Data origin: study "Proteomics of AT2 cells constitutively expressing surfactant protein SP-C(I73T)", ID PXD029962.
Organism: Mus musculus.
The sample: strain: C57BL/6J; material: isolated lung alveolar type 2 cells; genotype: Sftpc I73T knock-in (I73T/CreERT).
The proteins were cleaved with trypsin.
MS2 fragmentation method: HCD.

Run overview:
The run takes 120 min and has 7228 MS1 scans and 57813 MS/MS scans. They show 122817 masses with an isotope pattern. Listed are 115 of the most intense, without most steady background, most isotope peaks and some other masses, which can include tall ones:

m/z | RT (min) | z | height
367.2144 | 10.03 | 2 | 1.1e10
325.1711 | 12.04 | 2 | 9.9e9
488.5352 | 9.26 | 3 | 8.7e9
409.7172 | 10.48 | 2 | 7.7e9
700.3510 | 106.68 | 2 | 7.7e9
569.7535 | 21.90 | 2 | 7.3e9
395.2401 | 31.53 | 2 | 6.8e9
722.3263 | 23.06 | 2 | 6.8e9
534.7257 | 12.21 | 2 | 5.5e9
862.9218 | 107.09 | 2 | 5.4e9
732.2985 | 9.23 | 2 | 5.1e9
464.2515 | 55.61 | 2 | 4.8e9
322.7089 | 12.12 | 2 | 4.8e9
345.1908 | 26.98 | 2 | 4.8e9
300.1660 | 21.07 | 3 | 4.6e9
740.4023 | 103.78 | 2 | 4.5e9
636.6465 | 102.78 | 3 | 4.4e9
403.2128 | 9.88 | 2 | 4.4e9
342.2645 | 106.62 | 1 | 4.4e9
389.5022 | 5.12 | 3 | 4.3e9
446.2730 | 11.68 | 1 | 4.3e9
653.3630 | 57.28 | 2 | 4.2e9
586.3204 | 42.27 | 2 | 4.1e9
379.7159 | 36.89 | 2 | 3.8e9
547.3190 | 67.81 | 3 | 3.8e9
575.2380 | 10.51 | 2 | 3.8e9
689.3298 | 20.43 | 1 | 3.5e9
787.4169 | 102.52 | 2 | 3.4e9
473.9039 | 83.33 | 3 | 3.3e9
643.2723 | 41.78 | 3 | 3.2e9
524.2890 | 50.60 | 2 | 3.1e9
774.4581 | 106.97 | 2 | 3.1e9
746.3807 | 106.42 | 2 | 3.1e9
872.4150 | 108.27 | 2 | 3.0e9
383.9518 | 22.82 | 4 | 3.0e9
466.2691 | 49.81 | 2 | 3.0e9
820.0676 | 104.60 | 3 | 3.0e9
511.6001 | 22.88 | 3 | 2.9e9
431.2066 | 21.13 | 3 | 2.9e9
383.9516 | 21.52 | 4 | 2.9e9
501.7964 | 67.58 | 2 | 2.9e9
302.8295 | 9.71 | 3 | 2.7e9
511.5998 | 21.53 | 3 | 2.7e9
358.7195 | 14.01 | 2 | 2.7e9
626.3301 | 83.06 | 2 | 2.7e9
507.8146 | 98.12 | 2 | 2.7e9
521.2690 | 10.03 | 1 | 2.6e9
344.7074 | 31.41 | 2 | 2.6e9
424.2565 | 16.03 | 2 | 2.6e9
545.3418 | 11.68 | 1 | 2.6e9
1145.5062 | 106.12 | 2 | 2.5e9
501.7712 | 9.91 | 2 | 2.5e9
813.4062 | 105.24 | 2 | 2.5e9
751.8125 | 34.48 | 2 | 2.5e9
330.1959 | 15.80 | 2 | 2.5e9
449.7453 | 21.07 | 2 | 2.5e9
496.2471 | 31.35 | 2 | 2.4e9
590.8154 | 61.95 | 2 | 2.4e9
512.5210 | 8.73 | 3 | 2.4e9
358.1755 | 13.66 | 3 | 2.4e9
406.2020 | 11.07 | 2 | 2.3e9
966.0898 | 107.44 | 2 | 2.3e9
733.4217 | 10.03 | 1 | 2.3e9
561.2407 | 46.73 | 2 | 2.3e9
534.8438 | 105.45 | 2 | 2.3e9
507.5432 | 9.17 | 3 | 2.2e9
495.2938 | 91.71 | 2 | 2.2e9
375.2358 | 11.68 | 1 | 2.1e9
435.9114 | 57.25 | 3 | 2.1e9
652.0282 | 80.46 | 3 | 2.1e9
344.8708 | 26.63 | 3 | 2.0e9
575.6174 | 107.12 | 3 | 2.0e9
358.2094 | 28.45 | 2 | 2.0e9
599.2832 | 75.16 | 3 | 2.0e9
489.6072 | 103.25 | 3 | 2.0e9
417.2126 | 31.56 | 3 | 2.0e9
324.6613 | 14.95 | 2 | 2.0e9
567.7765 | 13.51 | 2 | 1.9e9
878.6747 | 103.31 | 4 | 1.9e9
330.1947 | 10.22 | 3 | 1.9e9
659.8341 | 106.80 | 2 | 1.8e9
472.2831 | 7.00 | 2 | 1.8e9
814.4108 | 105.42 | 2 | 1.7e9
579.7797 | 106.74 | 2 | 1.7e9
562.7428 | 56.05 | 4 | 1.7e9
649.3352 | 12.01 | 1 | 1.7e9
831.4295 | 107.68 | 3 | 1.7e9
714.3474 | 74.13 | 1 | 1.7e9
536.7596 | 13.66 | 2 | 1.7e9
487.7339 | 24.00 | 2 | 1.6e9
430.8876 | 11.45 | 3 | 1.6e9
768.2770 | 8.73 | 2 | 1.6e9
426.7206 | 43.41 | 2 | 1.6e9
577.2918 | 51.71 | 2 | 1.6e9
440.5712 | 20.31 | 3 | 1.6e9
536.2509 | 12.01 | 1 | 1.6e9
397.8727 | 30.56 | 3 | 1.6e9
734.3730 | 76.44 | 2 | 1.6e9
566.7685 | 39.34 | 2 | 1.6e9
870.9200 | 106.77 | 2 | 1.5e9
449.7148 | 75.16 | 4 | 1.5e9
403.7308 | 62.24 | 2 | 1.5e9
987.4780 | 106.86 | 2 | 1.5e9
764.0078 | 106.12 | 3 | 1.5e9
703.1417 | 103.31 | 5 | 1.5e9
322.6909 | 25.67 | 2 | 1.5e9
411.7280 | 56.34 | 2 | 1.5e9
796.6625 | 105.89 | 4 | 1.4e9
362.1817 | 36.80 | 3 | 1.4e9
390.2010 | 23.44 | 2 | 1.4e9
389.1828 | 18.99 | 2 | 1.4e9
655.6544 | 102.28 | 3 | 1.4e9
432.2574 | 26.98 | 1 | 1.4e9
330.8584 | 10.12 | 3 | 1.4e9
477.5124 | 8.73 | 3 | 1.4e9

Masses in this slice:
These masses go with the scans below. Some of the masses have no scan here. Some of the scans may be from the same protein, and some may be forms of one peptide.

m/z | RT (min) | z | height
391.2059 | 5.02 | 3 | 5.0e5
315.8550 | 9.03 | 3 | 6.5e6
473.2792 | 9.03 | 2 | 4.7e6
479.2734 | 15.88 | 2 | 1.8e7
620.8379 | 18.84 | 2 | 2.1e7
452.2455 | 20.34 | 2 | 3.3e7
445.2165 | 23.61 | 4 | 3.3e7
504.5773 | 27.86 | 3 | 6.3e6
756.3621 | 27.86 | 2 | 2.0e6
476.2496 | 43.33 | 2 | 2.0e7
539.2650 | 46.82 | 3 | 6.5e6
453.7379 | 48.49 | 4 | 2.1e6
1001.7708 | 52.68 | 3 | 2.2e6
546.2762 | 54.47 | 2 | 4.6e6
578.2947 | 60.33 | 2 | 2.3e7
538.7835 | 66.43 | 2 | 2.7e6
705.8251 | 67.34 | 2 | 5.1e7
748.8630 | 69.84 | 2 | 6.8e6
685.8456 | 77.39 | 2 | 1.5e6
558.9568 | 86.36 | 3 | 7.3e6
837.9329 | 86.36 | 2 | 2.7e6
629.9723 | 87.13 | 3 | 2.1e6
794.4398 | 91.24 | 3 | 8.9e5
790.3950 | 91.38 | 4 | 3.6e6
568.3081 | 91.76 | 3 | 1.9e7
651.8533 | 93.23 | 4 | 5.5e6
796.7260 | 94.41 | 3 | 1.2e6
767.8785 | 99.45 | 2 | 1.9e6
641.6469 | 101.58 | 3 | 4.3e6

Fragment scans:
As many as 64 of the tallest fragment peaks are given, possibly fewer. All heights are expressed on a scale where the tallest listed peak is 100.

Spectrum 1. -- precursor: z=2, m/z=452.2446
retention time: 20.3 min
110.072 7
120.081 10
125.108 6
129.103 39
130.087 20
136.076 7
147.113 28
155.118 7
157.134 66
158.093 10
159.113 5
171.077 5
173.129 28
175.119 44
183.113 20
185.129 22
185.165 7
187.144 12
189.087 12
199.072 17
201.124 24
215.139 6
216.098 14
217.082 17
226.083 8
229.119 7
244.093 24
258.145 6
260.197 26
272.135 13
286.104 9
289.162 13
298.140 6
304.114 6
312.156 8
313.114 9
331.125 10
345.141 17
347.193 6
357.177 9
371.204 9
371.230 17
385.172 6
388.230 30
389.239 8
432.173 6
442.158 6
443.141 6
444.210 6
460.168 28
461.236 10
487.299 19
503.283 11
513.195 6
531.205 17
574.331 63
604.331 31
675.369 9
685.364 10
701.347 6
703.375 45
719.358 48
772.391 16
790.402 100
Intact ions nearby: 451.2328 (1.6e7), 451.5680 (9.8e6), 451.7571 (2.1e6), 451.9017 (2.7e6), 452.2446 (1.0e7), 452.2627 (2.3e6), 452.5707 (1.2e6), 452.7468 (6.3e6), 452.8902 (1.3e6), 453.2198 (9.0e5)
Interpretation: LADTNELK [99%]
Source protein: Coiled-coil domain containing 170 (Ccdc170, D3YXL0)
Annotation:
* 129.103 = y1-H2O+
* 130.087 = y1-NH3+
* 147.113 = y1+
* 157.134 = a2+
* 185.129 = b2+
* 260.197 = y2+
* 313.114 = DTN-H2O internal
* 331.125 = DTN internal
* 345.141 = TNE internal
* 357.177 = NEL internal
* 371.230 = y3-H2O+
* 389.239 = y3+
* 460.168 = DTNE internal
* 503.283 = y4+
* 604.331 = y5+
* 701.347 = y6-H2O+
* 719.358 = y6+
* 772.391 = y7-H2O+
* 790.402 = y7+

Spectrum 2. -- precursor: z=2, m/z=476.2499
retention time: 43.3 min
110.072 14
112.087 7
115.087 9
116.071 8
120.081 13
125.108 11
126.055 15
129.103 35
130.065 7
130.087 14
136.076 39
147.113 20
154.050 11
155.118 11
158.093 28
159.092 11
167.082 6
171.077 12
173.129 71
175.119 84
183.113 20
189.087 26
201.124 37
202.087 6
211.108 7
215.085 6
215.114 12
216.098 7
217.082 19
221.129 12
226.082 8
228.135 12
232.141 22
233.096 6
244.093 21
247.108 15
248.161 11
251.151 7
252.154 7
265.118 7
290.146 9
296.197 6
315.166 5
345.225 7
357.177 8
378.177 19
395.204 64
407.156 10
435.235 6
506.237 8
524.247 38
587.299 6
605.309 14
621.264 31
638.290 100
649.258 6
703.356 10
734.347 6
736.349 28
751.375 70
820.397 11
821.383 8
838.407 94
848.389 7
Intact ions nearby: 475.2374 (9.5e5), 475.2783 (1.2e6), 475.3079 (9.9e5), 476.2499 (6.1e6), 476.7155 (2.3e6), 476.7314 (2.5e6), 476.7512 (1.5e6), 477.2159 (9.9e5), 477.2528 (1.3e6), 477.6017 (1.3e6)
Interpretation: LSLNEYGR [99%]
Source protein: Phospholipid-transporting ATPase ABCA3 (Abca3, Q8R420)
Annotation:
* 112.087 = immonium R-NH3
* 136.076 = immonium Y
* 158.093 = y1-NH3+
* 173.129 = a2+
* 175.119 = y1+
* 183.113 = b2-H2O+
* 201.124 = b2+
* 215.114 = y2-NH3+
* 216.098 = NE-CO internal
* 226.082 = NE-H2O internal
* 228.135 = LN internal
* 232.141 = y2+
* 244.093 = NE internal
* 296.197 = b3-H2O+
* 315.166 = SLN internal
* 357.177 = LNE internal
* 378.177 = y3-NH3+
* 395.204 = y3+
* 407.156 = NEY internal
* 506.237 = y4-H2O+
* 524.247 = y4+
* 621.264 = y5-NH3+
* 638.290 = y5+
* 734.347 = y6-NH3+
* 751.375 = y6+
* 820.397 = y7-H2O+
* 821.383 = y7-NH3+
* 838.407 = y7+

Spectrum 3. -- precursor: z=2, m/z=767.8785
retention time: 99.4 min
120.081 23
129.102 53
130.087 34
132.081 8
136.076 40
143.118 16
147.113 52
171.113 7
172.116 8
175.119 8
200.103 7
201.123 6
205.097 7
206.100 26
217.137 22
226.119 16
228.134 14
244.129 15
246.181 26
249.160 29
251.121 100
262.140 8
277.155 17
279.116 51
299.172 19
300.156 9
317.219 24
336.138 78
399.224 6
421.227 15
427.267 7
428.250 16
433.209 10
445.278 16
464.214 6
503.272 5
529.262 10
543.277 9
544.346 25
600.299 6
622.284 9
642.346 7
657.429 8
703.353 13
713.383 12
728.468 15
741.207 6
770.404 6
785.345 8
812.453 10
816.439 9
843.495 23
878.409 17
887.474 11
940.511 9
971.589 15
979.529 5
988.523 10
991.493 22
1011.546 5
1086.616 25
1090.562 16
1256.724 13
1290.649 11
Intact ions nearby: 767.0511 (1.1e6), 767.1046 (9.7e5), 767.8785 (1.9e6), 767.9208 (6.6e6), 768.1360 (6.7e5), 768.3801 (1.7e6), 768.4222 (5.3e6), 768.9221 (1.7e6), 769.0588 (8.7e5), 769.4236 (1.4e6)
Interpretation: LYATTSLYSAW[Oxidation]DK [90%]
Source protein: Methanethiol oxidase (Selenbp1, P17563)
Annotation:
* 129.102 = y1-H2O+
* 130.087 = y1-NH3+
* 136.076 = immonium Y
* 147.113 = y1+
* 244.129 = y2-H2O+
* 249.160 = a2+
* 262.140 = y2+
* 277.155 = b2+
* 464.214 = y3+
* 622.284 = y5+
* 785.345 = y6+

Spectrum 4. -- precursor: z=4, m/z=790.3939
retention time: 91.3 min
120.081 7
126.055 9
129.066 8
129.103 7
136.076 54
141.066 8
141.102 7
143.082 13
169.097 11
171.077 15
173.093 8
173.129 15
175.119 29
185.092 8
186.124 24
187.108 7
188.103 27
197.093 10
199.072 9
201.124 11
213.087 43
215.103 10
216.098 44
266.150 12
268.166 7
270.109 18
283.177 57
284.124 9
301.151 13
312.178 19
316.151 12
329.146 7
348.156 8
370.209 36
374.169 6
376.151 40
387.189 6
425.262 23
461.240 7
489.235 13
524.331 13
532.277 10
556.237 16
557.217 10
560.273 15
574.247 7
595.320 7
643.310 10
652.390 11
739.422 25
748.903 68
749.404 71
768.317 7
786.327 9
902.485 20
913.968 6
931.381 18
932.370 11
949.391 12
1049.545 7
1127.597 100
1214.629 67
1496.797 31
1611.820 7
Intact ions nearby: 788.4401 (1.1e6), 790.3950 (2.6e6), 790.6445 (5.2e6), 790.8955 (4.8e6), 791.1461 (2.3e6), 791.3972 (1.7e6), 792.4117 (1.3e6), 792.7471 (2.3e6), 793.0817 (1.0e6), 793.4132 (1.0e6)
Interpretation: NTGTEAPDYLATVDVDPK[Carbamidomethyl]SPQYSQVIHR [75%]; else anything else [25%]
Source protein: Methanethiol oxidase (Selenbp1, P17563) (or a close relative), if the peptide is right
Annotation:
* 136.076 = immonium Y
* 141.102 = AP-CO internal
* 169.097 = AP internal
* 173.093 = AT internal
* 173.129 = TV-CO internal
* 175.119 = y1+
* 185.092 = SP internal
* 187.108 = VD-CO internal
* 188.103 = a2+
* 199.072 = b2-NH3+
* 201.124 = TV internal
* 213.087 = PD internal
* 215.103 = VD internal
* 216.098 = b2+
* 283.177 = PK[Carbamidomethyl] internal
* 284.124 = APD internal
* 312.178 = y2+
* 316.151 = TVD internal
* 370.209 = PK[Carbamidomethyl]S internal
* 374.169 = b4+
* 376.151 = PDY internal
* 387.189 = ATVD internal
* 425.262 = y3+
* 489.235 = PDYL internal
* 524.331 = y4+
* 556.237 = b6-H2O+
* 557.217 = b6-NH3+
* 560.273 = PDYLA internal
* 574.247 = b6+
* 595.320 = PK[Carbamidomethyl]SPQ internal
* 652.390 = y5+
* 739.422 = y6+
* 748.903 = y12++
* 749.404 = y12++ M+1
* 768.317 = b8-H2O+
* 786.327 = b8+
* 902.485 = y7+
* 931.381 = b9-H2O+
* 932.370 = b9-NH3+
* 949.391 = b9+
* 1127.597 = y9+
* 1214.629 = y10+
* 1496.797 = y12+
* 1611.820 = y13+

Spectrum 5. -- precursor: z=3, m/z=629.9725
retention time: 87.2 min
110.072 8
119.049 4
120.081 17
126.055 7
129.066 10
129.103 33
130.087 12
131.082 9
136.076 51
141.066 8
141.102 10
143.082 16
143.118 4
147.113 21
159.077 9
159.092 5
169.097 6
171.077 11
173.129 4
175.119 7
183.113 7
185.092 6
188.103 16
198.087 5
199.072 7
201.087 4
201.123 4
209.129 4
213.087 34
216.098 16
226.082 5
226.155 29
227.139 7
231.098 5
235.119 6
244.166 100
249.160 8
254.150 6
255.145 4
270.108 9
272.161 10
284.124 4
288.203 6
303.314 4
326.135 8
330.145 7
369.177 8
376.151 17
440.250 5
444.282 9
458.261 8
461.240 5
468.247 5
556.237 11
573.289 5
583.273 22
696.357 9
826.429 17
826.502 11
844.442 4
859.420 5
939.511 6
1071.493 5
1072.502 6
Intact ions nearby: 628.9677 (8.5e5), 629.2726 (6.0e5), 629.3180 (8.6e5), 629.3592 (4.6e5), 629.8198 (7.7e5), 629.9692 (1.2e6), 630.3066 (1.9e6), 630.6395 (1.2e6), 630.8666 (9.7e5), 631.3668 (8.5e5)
Interpretation: NTGTEAPDYLAT[Dehydrated]VDVDPK [15%]; else NTGT[Dehydrated]EAPDYLATVDVDPK [10%]; else anything else [75%]
Source protein: Methanethiol oxidase (Selenbp1, P17563) (or a close relative), if the peptide is right
Annotation (top candidate):
* 129.103 = y1-H2O+
* 130.087 = y1-NH3+
* 136.076 = immonium Y
* 147.113 = y1+
* 188.103 = a2+
* 198.087 = b2-H2O+
* 199.072 = b2-NH3+
* 216.098 = b2+
* 226.155 = y2-H2O+
* 227.139 = y2-NH3+
* 244.166 = y2+
* 254.150 = AT[Dehydrated]V internal
* 284.124 = APD internal
* 369.177 = AT[Dehydrated]VD internal
* 376.151 = PDY internal
* 440.250 = y4-H2O+
* 458.261 = y4+
* 556.237 = b6-H2O+
* 573.289 = y5+
* 826.429 = y8+
* 939.511 = y9+

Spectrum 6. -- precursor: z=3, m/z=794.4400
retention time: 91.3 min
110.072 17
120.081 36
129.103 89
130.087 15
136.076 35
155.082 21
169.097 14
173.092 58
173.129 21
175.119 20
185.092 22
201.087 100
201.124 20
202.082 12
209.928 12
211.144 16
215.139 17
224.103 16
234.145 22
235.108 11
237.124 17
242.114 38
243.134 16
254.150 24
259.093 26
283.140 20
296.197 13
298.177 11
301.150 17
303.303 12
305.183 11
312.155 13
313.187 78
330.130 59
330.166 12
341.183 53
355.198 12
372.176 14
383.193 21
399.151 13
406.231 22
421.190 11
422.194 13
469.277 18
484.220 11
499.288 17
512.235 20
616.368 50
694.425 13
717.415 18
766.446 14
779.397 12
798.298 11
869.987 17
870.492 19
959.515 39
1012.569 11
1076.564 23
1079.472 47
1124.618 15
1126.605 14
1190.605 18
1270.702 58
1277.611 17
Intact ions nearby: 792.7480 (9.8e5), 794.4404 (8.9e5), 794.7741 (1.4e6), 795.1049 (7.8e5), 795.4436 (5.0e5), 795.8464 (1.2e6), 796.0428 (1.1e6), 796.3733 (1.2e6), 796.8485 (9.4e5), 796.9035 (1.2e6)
Interpretation: AEELSLPSGVKPSIQQTPLTASK [90%]
Source protein: Specifically androgen-regulated gene protein (Sarg, Q8BI29)
Annotation:
* 129.103 = y1-H2O+
* 130.087 = y1-NH3+
* 173.092 = a2+
* 201.087 = b2+
* 224.103 = PSG-H2O internal
* 234.145 = y2+
* 242.114 = PSG internal
* 298.177 = SLP internal
* 305.183 = y3+
* 312.155 = ELS-H2O internal
* 313.187 = KPS internal
* 330.130 = b3+
* 330.166 = ELS internal
* 341.183 = PSGV internal
* 355.198 = LPSG internal
* 372.176 = EEL internal
* 406.231 = y4+
* 469.277 = PSGVK internal
* 512.235 = b5-H2O+
* 616.368 = y6+
* 717.415 = y7+
* 869.987 = y17++
* 870.492 = y17++ M+1
* 1270.702 = y12+

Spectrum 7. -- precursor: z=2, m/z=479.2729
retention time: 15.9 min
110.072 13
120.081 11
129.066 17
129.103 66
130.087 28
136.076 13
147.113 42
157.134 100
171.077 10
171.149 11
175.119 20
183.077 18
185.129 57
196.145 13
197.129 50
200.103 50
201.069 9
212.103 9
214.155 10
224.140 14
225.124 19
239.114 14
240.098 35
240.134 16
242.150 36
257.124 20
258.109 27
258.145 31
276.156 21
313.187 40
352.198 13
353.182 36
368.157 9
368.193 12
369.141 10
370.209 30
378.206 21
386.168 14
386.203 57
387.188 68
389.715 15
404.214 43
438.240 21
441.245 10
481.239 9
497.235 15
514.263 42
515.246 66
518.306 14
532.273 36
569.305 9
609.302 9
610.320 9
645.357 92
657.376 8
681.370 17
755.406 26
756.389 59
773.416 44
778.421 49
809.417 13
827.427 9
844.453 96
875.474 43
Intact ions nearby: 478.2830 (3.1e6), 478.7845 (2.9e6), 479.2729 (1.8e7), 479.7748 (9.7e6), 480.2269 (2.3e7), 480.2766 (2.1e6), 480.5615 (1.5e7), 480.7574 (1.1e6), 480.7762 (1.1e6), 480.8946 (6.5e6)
Interpretation: IAQLQQEK [99%]
Source protein: Coiled-coil domain containing 170 (Ccdc170, D3YXL0)
Annotation:
* 129.103 = y1-H2O+
* 130.087 = y1-NH3+
* 147.113 = y1+
* 157.134 = a2+
* 185.129 = b2+
* 200.103 = AQ internal
* 214.155 = QL-CO internal
* 240.098 = QE-H2O internal
* 242.150 = QL internal
* 257.124 = QQ internal
* 258.109 = QE internal
* 258.145 = y2-H2O+
* 276.156 = y2+
* 313.187 = b3+
* 368.157 = QQE-H2O internal
* 370.209 = QLQ internal
* 378.206 = y6-H2O++
* 386.168 = QQE internal
* 386.203 = y3-H2O+
* 387.188 = y3-NH3+
* 404.214 = y3+
* 441.245 = AQLQ internal
* 514.263 = y4-H2O+
* 515.246 = y4-NH3+
* 532.273 = y4+
* 645.357 = y5+
* 755.406 = y6-H2O+
* 756.389 = y6-NH3+
* 773.416 = y6+
* 827.427 = y7-NH3+
* 844.453 = y7+
Probable co-eluting peptide: MDSTEPPYSQKR, 3+, precursor 480.23. Ions: y1+ 175.119, y4+ 518.306, y5+ 681.370, y6+ 778.421, y7+ 875.474

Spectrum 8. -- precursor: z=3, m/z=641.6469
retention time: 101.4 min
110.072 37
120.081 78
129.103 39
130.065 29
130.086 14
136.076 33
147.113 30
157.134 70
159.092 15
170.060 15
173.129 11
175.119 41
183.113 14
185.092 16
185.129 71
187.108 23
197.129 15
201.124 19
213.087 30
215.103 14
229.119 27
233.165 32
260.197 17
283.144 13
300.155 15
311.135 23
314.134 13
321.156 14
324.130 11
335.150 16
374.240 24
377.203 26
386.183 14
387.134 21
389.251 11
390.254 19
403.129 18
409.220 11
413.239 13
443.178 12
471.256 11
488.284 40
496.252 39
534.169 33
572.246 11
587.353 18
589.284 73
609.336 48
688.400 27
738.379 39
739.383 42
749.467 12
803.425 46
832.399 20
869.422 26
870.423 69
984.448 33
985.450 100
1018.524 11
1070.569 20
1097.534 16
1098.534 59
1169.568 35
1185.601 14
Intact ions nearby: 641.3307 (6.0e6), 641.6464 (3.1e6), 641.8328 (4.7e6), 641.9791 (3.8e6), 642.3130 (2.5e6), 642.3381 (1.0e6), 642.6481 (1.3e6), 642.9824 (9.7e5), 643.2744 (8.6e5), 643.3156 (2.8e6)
Interpretation: EGSM[Oxidation]MLQIDVDTVNGGLK [50%]; else EGSMM[Oxidation]LQIDVDTVNGGLK [40%]
Source protein: Methanethiol oxidase (Selenbp1, P17563)
Annotation (top candidate):
* 129.103 = y1-H2O+
* 130.086 = y1-NH3+
* 147.113 = y1+
* 260.197 = y2+
* 374.240 = y4+
* 403.129 = b4-H2O+
* 471.256 = y5-NH3+
* 488.284 = y5+
* 534.169 = b5-H2O+
* 587.353 = y6+
* 688.400 = y7+
* 803.425 = y8+
Probable co-eluting peptide: LALDMEISAYR, 2+, precursor 641.33. Ions: y1+ 175.119, b2+ 185.129, y3+ 409.220, b4+ 413.239, y4+ 496.252, y5+ 609.336, y6+ 738.379, y7+ 869.422, y8+ 984.448, y9+ 1097.534

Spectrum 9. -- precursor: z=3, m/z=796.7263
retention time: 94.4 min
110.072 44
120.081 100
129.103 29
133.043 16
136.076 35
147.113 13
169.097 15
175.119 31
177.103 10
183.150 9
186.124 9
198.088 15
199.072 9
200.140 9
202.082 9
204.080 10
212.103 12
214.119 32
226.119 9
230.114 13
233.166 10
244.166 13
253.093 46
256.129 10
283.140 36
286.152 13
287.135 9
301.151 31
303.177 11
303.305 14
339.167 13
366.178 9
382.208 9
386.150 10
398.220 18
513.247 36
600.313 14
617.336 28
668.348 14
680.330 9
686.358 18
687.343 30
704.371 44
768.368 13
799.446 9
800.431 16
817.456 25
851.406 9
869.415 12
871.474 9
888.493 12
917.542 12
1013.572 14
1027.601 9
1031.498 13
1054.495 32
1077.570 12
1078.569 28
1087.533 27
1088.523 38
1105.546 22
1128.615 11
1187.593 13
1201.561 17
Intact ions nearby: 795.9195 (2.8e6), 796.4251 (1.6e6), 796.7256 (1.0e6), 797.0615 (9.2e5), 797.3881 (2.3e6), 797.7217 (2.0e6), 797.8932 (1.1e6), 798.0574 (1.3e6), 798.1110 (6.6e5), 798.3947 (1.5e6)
Interpretation: unidentified

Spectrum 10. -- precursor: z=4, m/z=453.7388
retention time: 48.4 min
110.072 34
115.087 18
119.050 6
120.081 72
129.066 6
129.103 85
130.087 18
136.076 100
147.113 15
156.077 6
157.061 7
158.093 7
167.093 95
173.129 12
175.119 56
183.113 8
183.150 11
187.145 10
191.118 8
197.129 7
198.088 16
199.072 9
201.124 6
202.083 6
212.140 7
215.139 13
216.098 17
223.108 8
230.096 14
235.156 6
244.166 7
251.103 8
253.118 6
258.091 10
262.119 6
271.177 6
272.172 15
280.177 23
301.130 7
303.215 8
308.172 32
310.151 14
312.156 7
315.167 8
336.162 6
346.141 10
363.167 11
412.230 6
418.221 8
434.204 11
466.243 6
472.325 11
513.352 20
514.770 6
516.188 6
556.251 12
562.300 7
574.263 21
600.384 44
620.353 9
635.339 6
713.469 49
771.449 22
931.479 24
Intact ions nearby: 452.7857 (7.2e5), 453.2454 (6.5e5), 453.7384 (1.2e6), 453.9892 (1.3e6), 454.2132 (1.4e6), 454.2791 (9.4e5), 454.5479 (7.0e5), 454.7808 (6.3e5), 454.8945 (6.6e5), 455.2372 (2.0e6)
Interpretation: TAHYTPLPC[Carbamidomethyl]GSNPLKR [98%]
Source protein: H/ACA ribonucleoprotein complex subunit DKC1 (Dkc1, Q9ESX5)
Annotation:
* 110.072 = immonium H
* 136.076 = immonium Y
* 158.093 = y1-NH3+
* 175.119 = y1+
* 303.215 = y2+
* 310.151 = b3+
* 336.162 = b6++
* 466.243 = y8++
* 513.352 = y4+
* 514.770 = y9++
* 516.188 = PC[Carbamidomethyl]GSN internal
* 556.251 = b5-H2O+
* 574.263 = b5+
* 771.449 = y7+
* 931.479 = y8+

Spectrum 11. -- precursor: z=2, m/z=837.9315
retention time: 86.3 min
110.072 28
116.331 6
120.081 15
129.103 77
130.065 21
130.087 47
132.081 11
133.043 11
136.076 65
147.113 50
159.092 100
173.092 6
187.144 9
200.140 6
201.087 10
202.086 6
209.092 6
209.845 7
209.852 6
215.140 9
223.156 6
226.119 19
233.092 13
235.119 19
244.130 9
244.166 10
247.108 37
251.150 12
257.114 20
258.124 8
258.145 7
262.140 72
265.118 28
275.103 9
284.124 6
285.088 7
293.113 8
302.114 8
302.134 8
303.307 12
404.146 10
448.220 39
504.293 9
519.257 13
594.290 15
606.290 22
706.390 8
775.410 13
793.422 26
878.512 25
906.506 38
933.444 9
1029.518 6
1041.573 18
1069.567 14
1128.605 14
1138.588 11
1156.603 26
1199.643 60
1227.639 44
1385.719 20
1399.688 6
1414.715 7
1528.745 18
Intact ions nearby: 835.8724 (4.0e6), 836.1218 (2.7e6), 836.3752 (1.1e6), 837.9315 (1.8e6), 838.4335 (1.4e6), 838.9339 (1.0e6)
Interpretation: RLYATTSLYSAWDK [99%]
Source protein: Methanethiol oxidase (Selenbp1, P17563)
Annotation:
* 129.103 = y1-H2O+
* 130.087 = y1-NH3+
* 136.076 = immonium Y
* 147.113 = y1+
* 159.092 = immonium W
* 173.092 = AT internal
* 244.130 = y2-H2O+
* 258.124 = AW internal
* 262.140 = y2+
* 302.114 = WD internal
* 448.220 = y3+
* 504.293 = b4+
* 519.257 = y4+
* 606.290 = y5+
* 706.390 = b6+
* 775.410 = b7-H2O+
* 793.422 = b7+
* 878.512 = a8+
* 906.506 = b8+
* 1041.573 = a9+
* 1069.567 = b9+
* 1128.605 = a10+
* 1138.588 = b10-H2O+
* 1156.603 = b10+
* 1199.643 = a11+
* 1227.639 = b11+
* 1528.745 = b13+

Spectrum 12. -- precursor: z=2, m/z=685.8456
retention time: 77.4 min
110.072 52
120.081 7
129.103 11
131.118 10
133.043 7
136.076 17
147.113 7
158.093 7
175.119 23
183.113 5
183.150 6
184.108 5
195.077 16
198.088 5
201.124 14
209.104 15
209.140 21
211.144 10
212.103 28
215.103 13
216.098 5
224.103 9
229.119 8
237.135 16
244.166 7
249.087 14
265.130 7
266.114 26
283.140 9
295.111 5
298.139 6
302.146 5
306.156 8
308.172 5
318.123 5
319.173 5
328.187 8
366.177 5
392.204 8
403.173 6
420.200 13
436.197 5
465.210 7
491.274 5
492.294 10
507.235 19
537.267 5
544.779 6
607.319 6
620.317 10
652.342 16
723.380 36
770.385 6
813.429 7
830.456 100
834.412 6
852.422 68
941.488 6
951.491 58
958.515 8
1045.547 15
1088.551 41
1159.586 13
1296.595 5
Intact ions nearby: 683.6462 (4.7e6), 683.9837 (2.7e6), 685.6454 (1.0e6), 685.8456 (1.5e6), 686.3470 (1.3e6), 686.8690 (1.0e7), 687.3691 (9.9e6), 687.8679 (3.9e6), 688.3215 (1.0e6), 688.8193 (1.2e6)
Interpretation: NPAHVEAGLYGSR [99%]
Source protein: Methanethiol oxidase (Selenbp1, P17563) (or a close relative)
Annotation:
* 110.072 = immonium H
* 136.076 = immonium Y
* 158.093 = y1-NH3+
* 175.119 = y1+
* 184.108 = a2+
* 195.077 = b2-NH3+
* 201.124 = VE-CO internal
* 209.104 = AH internal
* 209.140 = HV-CO internal
* 212.103 = b2+
* 229.119 = VE internal
* 237.135 = HV internal
* 265.130 = b3-H2O+
* 266.114 = b3-NH3+
* 283.140 = b3+
* 302.146 = y3-NH3+
* 306.156 = PAH internal
* 308.172 = AHV internal
* 319.173 = y3+
* 366.177 = HVE internal
* 392.204 = a4+
* 403.173 = b4-NH3+
* 420.200 = b4+
* 465.210 = y4-NH3+
* 544.779 = y10++
* 620.317 = y12-NH3++
* 652.342 = y6+
* 723.380 = y7+
* 834.412 = y8-H2O+
* 852.422 = y8+
* 951.491 = y9+
* 1088.551 = y10+
* 1159.586 = y11+

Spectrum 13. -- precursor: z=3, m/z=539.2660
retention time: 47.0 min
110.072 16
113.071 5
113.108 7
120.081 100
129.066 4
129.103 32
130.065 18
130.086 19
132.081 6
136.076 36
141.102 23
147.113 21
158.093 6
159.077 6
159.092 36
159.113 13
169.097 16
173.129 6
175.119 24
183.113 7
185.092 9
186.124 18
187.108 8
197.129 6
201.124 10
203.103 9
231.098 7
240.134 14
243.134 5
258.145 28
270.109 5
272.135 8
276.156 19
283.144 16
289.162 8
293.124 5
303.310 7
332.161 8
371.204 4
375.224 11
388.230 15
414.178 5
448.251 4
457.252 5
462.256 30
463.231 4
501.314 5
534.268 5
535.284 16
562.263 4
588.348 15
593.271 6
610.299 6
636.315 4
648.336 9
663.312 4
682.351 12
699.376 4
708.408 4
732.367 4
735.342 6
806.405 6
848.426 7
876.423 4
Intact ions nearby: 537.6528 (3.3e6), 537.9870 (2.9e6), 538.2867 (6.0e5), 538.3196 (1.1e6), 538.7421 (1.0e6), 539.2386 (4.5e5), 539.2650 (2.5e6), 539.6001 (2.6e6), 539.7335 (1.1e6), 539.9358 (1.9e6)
Interpretation: [Carbamidomethyl]-FYKNAEGTWSVEK [45%]; else FYK[Carbamidomethyl]NAEGTWSVEK [30%]; else anything else [25%]
Source protein: Methanethiol oxidase (Selenbp1, P17563), if the peptide is right
Annotation (top candidate):
* 120.081 = immonium F
* 129.103 = y1-H2O+
* 130.086 = y1-NH3+
* 136.076 = immonium Y
* 147.113 = y1+
* 159.077 = GT internal
* 159.092 = immonium W
* 159.113 = SV-CO internal
* 169.097 = SV-H2O internal
* 187.108 = SV internal
* 258.145 = y2-H2O+
* 276.156 = y2+
* 375.224 = y3+
* 462.256 = y4+
* 593.271 = b4-NH3+
* 610.299 = b4+
* 648.336 = y5+
* 735.342 = b12++
* 806.405 = y7+

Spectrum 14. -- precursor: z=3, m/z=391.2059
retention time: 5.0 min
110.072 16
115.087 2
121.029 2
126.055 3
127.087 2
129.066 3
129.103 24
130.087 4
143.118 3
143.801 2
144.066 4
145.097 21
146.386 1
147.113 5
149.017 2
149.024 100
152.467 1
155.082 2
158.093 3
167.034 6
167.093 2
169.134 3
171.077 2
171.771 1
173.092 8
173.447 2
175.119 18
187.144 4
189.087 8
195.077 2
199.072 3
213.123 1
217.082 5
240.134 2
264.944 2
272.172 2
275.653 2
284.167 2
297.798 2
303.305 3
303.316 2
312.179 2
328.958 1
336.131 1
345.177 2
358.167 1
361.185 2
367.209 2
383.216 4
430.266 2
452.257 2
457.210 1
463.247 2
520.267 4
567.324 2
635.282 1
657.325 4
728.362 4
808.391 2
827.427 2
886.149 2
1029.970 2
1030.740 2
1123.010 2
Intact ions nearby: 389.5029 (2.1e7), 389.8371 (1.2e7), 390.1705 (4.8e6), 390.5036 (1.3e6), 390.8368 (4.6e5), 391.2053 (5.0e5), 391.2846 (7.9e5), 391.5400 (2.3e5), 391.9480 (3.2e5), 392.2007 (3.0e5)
Interpretation: TATAVAHC[Carbamidomethyl]K[Carbamidomethyl]R [60%]; else TATAVAH[Carbamidomethyl]C[Carbamidomethyl]KR [15%]; else anything else [25%]
Source protein: Small ribosomal subunit protein uS9 (Rps16, P14131), if the peptide is right
Annotation (top candidate):
* 110.072 = immonium H
* 145.097 = a2+
* 155.082 = b2-H2O+
* 158.093 = y1-NH3+
* 173.092 = b2+
* 175.119 = y1+
* 345.177 = b4+
* 520.267 = y3+
* 657.325 = y4+
* 728.362 = y5+
* 827.427 = y6+

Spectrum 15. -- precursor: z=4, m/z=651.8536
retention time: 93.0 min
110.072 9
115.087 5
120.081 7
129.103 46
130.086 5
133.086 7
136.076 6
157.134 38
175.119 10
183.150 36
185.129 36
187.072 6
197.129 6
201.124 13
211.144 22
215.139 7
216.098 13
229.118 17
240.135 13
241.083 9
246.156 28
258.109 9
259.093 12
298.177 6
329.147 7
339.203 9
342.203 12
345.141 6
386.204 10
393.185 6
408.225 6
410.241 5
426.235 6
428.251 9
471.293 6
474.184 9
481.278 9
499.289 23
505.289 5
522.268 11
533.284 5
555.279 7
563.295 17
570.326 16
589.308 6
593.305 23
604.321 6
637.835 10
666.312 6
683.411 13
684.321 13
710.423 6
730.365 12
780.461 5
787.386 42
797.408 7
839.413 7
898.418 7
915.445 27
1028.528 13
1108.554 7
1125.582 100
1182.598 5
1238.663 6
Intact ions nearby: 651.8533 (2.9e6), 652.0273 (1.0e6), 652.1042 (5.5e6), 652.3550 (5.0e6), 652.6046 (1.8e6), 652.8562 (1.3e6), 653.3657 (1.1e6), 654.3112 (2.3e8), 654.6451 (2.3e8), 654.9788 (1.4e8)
Interpretation: IAAGEKIPLSQEEIPLQGHAFEAR [99%]
Source protein: Methylcrotonoyl-CoA carboxylase subunit alpha, mitochondrial (Mccc1, Q99MR8)
Annotation:
* 110.072 = immonium H
* 120.081 = immonium F
* 157.134 = a2+
* 175.119 = y1+
* 183.150 = IP-CO internal
* 185.129 = b2+
* 187.072 = GE internal
* 201.124 = LS internal
* 211.144 = IP internal
* 216.098 = SQ internal
* 241.083 = EE-H2O internal
* 246.156 = y2+
* 258.109 = QE internal
* 259.093 = EE internal
* 298.177 = PLS internal
* 329.147 = AAGE internal
* 339.203 = PLQ internal
* 345.141 = SQE internal
* 386.204 = AGEK internal
* 426.235 = PLSQ internal
* 428.251 = GEKI internal
* 474.184 = SQEE internal
* 522.268 = y4+
* 533.284 = PLQGH internal
* 555.279 = PLSQE internal
* 563.295 = y10++
* 570.326 = b6+
* 593.305 = y5+
* 604.321 = PLQGHA internal
* 683.411 = b7+
* 684.321 = PLSQEE internal
* 730.365 = y6+
* 780.461 = b8+
* 787.386 = y7+
* 898.418 = y8-NH3+
* 915.445 = y8+
* 1028.528 = y9+
* 1108.554 = y10-NH3+
* 1125.582 = y10+
* 1238.663 = y11+

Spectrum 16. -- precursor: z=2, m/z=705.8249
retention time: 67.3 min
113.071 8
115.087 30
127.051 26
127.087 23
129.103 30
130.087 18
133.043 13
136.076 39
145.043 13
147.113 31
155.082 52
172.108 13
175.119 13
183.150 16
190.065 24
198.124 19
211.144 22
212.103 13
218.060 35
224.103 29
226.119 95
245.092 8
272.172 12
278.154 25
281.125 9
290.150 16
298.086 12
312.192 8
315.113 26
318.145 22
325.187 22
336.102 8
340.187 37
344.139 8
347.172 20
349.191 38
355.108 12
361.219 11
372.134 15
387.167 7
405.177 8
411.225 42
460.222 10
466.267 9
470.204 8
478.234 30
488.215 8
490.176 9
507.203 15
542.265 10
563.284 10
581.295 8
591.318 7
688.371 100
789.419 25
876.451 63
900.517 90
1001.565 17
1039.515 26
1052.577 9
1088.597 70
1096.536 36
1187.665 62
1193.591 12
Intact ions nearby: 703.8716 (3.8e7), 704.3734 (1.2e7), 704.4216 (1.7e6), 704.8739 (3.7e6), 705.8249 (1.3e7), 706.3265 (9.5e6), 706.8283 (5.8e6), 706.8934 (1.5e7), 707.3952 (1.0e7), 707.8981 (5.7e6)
Interpretation: C[Carbamidomethyl]GPGYSTPLEAMK [99%]
Source protein: Methanethiol oxidase (Selenbp1, P17563)
Annotation:
* 129.103 = y1-H2O+
* 130.087 = y1-NH3+
* 133.043 = a1+
* 136.076 = immonium Y
* 147.113 = y1+
* 190.065 = a2+
* 212.103 = GPG internal
* 218.060 = b2+
* 278.154 = y2+
* 312.192 = TPL internal
* 315.113 = b3+
* 318.145 = PGY internal
* 340.187 = PLE internal
* 344.139 = a4+
* 349.191 = y3+
* 372.134 = b4+
* 405.177 = PGYS internal
* 411.225 = PLEA internal
* 460.222 = y4-H2O+
* 478.234 = y4+
* 542.265 = PLEAM internal
* 591.318 = y5+
* 688.371 = y6+
* 789.419 = y7+
* 876.451 = y8+
* 1039.515 = y9+
* 1096.536 = y10+
* 1193.591 = y11+

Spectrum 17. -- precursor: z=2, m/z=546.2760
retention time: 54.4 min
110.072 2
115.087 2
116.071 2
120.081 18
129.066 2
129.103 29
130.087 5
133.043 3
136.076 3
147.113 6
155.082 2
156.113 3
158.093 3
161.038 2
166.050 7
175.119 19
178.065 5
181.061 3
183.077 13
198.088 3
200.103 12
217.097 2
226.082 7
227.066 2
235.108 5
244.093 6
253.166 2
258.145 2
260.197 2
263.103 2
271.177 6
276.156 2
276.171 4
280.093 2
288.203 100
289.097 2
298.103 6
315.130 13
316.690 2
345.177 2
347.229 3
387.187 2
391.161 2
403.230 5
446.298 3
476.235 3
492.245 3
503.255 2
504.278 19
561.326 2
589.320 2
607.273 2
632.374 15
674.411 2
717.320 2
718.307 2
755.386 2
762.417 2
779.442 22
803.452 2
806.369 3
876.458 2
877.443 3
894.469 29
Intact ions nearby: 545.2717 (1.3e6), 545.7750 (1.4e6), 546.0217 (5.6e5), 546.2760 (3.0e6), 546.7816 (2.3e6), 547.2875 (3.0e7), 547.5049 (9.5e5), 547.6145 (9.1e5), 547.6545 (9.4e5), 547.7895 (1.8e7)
Interpretation: C[Carbamidomethyl]QELDVSLK [90%]
Source protein: Coiled-coil domain containing 170 (Ccdc170, D3YXL0)
Annotation:
* 129.103 = y1-H2O+
* 130.087 = y1-NH3+
* 133.043 = a1+
* 147.113 = y1+
* 260.197 = y2+
* 289.097 = b2+
* 347.229 = y3+
* 446.298 = y4+
* 561.326 = y5+
* 674.411 = y6+
* 803.452 = y7+

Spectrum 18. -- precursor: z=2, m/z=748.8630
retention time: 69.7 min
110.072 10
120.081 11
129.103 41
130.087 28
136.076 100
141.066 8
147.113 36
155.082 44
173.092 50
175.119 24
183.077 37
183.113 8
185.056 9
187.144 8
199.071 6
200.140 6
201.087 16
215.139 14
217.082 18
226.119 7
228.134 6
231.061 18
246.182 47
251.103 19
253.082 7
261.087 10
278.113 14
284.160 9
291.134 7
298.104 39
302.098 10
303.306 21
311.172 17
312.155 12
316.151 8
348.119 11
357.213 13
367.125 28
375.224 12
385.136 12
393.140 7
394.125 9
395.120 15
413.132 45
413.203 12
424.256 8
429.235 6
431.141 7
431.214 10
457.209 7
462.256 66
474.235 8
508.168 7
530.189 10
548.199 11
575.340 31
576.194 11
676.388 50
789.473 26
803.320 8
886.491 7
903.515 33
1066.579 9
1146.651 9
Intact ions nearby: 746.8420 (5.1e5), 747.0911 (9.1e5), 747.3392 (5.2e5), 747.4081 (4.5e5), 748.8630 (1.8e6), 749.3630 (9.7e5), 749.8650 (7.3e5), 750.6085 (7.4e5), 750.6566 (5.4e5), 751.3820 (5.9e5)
Interpretation: EADDYNLTISEVK [99%]
Source protein: Mucin-1 (Muc1, Q02496)
Annotation:
* 129.103 = y1-H2O+
* 130.087 = y1-NH3+
* 136.076 = immonium Y
* 147.113 = y1+
* 173.092 = a2+
* 183.077 = b2-H2O+
* 187.144 = LT-CO internal
* 199.071 = SE-H2O internal
* 200.140 = NL-CO internal
* 201.087 = b2+
* 215.139 = LT internal
* 217.082 = SE internal
* 228.134 = NL internal
* 231.061 = DD internal
* 246.182 = y2+
* 278.113 = YN internal
* 298.104 = b3-H2O+
* 302.098 = ADD internal
* 316.151 = SEV internal
* 357.213 = y3-H2O+
* 375.224 = y3+
* 393.140 = DYN internal
* 394.125 = DDY internal
* 413.132 = b4-H2O+
* 429.235 = ISEV internal
* 431.141 = b4+
* 431.214 = TISE internal
* 462.256 = y4+
* 508.168 = DDYN internal
* 575.340 = y5+
* 576.194 = b5-H2O+
* 676.388 = y6+
* 789.473 = y7+
* 803.320 = b7-H2O+
* 886.491 = y8-NH3+
* 903.515 = y8+
* 1066.579 = y9+

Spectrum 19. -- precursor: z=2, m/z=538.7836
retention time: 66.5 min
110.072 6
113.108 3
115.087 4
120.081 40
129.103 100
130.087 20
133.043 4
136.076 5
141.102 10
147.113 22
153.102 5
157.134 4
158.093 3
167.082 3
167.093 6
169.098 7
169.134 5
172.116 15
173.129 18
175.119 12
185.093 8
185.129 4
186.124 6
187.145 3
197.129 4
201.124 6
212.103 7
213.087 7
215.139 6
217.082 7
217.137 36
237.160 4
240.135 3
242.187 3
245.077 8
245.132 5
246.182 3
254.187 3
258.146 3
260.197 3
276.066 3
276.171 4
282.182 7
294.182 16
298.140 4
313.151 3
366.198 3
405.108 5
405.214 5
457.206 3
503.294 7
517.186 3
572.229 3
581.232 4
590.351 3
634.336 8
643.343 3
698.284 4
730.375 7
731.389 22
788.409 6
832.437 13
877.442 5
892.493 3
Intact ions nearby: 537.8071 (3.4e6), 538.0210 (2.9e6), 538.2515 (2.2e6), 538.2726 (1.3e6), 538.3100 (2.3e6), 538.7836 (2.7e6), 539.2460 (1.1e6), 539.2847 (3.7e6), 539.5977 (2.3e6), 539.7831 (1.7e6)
Interpretation: MITPMNTIR [99%]
Source protein: Kelch-like ECH-associated protein 1 (Keap1, Q9Z2X8)
Annotation:
* 158.093 = y1-NH3+
* 175.119 = y1+
* 217.137 = a2+
* 245.132 = b2+
* 366.198 = y6++
* 503.294 = y4+
* 634.336 = y5+
* 731.389 = y6+
* 832.437 = y7+

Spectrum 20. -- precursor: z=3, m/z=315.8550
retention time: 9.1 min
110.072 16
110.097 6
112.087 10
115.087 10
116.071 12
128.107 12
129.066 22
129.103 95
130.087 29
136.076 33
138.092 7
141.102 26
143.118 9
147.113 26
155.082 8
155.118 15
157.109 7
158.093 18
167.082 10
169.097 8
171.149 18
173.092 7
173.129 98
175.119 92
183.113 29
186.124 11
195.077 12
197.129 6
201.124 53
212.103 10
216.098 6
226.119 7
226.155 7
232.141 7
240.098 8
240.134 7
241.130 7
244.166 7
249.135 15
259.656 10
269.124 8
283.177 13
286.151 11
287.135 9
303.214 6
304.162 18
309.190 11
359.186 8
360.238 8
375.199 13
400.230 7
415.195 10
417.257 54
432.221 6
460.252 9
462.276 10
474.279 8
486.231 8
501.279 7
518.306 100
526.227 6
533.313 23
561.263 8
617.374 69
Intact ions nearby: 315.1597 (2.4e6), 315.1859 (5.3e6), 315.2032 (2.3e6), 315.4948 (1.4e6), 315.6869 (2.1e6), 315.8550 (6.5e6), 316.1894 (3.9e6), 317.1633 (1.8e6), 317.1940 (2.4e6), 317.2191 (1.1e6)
Interpretation: GATVVTGGKR [99%]
Source protein: Succinate-semialdehyde dehydrogenase, mitochondrial (Aldh5a1, Q8BWF0)
Annotation:
* 112.087 = immonium R-NH3
* 129.066 = b2+
* 157.109 = y1-H2O+
* 158.093 = y1-NH3+
* 175.119 = y1+
* 212.103 = b3-H2O+
* 216.098 = TGG internal
* 259.656 = y5++
* 303.214 = y2+
* 309.190 = y6++
* 360.238 = y3+
* 400.230 = y4-NH3+
* 417.257 = y4+
* 501.279 = y5-NH3+
* 518.306 = y5+
* 617.374 = y6+

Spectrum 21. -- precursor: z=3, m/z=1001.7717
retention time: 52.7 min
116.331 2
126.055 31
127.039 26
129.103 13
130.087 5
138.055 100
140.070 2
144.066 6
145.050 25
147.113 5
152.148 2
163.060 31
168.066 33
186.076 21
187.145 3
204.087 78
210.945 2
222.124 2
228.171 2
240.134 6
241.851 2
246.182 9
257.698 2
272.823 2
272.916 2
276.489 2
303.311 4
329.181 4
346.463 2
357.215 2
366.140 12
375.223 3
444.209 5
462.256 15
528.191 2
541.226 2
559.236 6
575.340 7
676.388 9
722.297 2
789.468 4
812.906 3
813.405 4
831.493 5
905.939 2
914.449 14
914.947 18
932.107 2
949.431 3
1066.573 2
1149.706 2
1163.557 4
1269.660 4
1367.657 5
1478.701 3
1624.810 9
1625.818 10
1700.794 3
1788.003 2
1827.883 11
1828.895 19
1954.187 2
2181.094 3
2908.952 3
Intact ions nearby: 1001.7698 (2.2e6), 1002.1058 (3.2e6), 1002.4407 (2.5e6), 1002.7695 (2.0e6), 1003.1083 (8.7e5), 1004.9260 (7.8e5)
Interpretation: KEADDYN[Glycan:HexNAc2Hex6]LTISEVK [90%]
Source protein: Mucin-1 (Muc1, Q02496)
Annotation:
* 129.103 = y1-H2O+
* 130.087 = y1-NH3+
* 138.055 = ox HexNAc fragment
* 144.066 = ox HexNAc fragment
* 147.113 = y1+
* 168.066 = ox HexNAc-2H2O
* 186.076 = ox HexNAc-H2O
* 204.087 = ox HexNAc
* 228.171 = y2-H2O+
* 240.134 = b2-H2O+
* 246.182 = y2+
* 329.181 = b3+
* 357.215 = y3-H2O+
* 366.140 = ox HexHexNAc
* 375.223 = y3+
* 444.209 = b4+
* 462.256 = y4+
* 528.191 = ox Hex2HexNAc
* 541.226 = b5-H2O+
* 559.236 = b5+
* 575.340 = y5+
* 676.388 = y6+
* 722.297 = b6+
* 789.468 = y7+
* 812.906 = Y0++
* 813.405 = Y0++ M+1
* 914.449 = Y1++
* 914.947 = Y1++ M+1
* 949.431 = b8+
* 1066.573 = y9+
* 1163.557 = b10+
* 1367.657 = y12+
* 1478.701 = b13+
* 1624.810 = Y0+
* 1625.818 = Y0+ M+1
* 1827.883 = Y1+
* 1828.895 = Y1+ M+1

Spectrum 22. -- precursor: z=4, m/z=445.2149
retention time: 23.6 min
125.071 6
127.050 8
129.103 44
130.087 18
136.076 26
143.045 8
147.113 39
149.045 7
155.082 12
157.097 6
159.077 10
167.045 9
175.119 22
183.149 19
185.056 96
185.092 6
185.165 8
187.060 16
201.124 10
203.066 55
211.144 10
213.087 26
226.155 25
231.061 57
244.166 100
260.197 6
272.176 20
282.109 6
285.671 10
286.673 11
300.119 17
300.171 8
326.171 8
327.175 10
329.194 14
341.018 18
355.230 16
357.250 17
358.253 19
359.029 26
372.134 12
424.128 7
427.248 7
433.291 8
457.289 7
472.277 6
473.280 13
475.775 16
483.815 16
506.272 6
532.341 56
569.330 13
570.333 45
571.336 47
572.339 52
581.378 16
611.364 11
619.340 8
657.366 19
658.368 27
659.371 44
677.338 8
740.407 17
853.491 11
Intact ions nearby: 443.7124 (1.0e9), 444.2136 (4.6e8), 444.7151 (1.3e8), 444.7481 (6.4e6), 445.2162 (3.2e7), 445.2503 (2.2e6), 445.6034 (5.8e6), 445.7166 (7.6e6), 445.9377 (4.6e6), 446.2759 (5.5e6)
Interpretation: [Carbamidomethyl]-C[Carbamidomethyl]GPGYSTPLEAMKGPR [30%]; else C[Carbamidomethyl]GPGYSTPLE[Carbamidomethyl]AMKGPR [5%]; else anything else [65%]
Source protein: Methanethiol oxidase (Selenbp1, P17563), if the peptide is right
Annotation (top candidate):
* 136.076 = immonium Y
* 175.119 = y1+
* 329.194 = y3+
* 372.134 = b3+
* 457.289 = y4+
* 659.371 = y6+

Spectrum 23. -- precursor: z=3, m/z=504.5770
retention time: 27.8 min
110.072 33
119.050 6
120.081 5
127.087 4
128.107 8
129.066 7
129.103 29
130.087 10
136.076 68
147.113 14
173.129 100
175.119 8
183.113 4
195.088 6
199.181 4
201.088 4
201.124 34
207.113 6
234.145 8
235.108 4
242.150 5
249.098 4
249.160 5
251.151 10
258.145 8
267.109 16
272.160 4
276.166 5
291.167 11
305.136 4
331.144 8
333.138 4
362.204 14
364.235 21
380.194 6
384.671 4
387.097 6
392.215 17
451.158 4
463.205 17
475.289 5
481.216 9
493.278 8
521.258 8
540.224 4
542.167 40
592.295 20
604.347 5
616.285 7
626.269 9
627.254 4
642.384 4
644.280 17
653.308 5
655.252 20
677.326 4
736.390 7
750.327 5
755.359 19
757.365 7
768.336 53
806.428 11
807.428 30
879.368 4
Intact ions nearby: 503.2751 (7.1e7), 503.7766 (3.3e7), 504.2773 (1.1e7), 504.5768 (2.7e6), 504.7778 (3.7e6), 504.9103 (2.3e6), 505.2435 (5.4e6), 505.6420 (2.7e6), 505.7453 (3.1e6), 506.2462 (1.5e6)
Interpretation: HGQGTYLYAETGSK [99%]
Source protein: Radial spoke head 1 homolog (Rsph1, Q8VIG3)
Annotation:
* 110.072 = immonium H
* 129.103 = y1-H2O+
* 130.087 = y1-NH3+
* 136.076 = immonium Y
* 147.113 = y1+
* 195.088 = b2+
* 234.145 = y2+
* 291.167 = y3+
* 305.136 = b3-H2O+
* 392.215 = y4+
* 463.205 = b5-H2O+
* 481.216 = b5+
* 521.258 = y5+
* 592.295 = y6+
* 616.285 = a6+
* 626.269 = b6-H2O+
* 627.254 = b6-NH3+
* 644.280 = b6+
* 755.359 = y7+
* 757.365 = b7+

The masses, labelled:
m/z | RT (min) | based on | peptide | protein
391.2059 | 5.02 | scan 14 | TATAVAHC[Carbamidomethyl]K[Carbamidomethyl]R (uncertain) | Rps16, if the peptide is right
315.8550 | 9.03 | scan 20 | GATVVTGGKR | Aldh5a1
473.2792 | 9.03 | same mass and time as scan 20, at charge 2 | GATVVTGGKR | Aldh5a1
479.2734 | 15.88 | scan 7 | IAQLQQEK | Ccdc170
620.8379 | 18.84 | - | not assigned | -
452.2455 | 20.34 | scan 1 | LADTNELK | Ccdc170
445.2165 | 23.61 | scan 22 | [Carbamidomethyl]-C[Carbamidomethyl]GPGYSTPLEAMKGPR (only a guess) | Selenbp1, if the peptide is right
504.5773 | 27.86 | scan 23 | HGQGTYLYAETGSK | Rsph1
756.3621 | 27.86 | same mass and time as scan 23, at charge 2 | HGQGTYLYAETGSK | Rsph1
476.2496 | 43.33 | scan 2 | LSLNEYGR | Abca3
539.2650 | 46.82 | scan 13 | [Carbamidomethyl]-FYKNAEGTWSVEK (only a guess) | Selenbp1, if the peptide is right
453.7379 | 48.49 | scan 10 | TAHYTPLPC[Carbamidomethyl]GSNPLKR | Dkc1
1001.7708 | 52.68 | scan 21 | KEADDYN[Glycan:HexNAc2Hex6]LTISEVK | Muc1
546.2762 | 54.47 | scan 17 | C[Carbamidomethyl]QELDVSLK | Ccdc170
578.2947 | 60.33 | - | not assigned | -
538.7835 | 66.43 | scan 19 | MITPMNTIR | Keap1
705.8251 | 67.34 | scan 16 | C[Carbamidomethyl]GPGYSTPLEAMK | Selenbp1
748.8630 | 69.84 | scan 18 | EADDYNLTISEVK | Muc1
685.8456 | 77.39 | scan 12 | NPAHVEAGLYGSR | Selenbp1 (or a close relative)
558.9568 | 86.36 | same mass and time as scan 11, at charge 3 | RLYATTSLYSAWDK | Selenbp1
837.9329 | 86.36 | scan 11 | RLYATTSLYSAWDK | Selenbp1
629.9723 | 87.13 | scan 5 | NTGTEAPDYLAT[Dehydrated]VDVDPK (only a guess) | Selenbp1 (or a close relative), if the peptide is right
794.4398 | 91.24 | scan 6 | AEELSLPSGVKPSIQQTPLTASK | Sarg
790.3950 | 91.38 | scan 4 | NTGTEAPDYLATVDVDPK[Carbamidomethyl]SPQYSQVIHR (uncertain) | Selenbp1 (or a close relative), if the peptide is right
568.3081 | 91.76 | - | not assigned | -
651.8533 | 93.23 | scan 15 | IAAGEKIPLSQEEIPLQGHAFEAR | Mccc1
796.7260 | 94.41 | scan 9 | not assigned | -
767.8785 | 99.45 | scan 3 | LYATTSLYSAW[Oxidation]DK | Selenbp1
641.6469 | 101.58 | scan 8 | EGSM[Oxidation]MLQIDVDTVNGGLK (site uncertain) | Selenbp1

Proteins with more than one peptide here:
- Scans 1, 7 and 17: 3 peptides of Coiled-coil domain containing 170 (Ccdc170, D3YXL0). These scans cover residues 305-313, 514-521 and 566-573 of its 722 residues.
- Scans 3, 8, 11, 12 and 16: 5 peptides of Methanethiol oxidase (Selenbp1, P17563). These scans cover residues 8-20, 215-227, 398-411 and 420-437 of its 472 residues. 1 of the peptides could also come from a close relative. Scans 4, 5, 13 and 22 may belong here too.
- Scans 18 and 21: 2 peptides of Mucin-1 (Muc1, Q02496). These scans cover residues 502-515 of its 630 residues.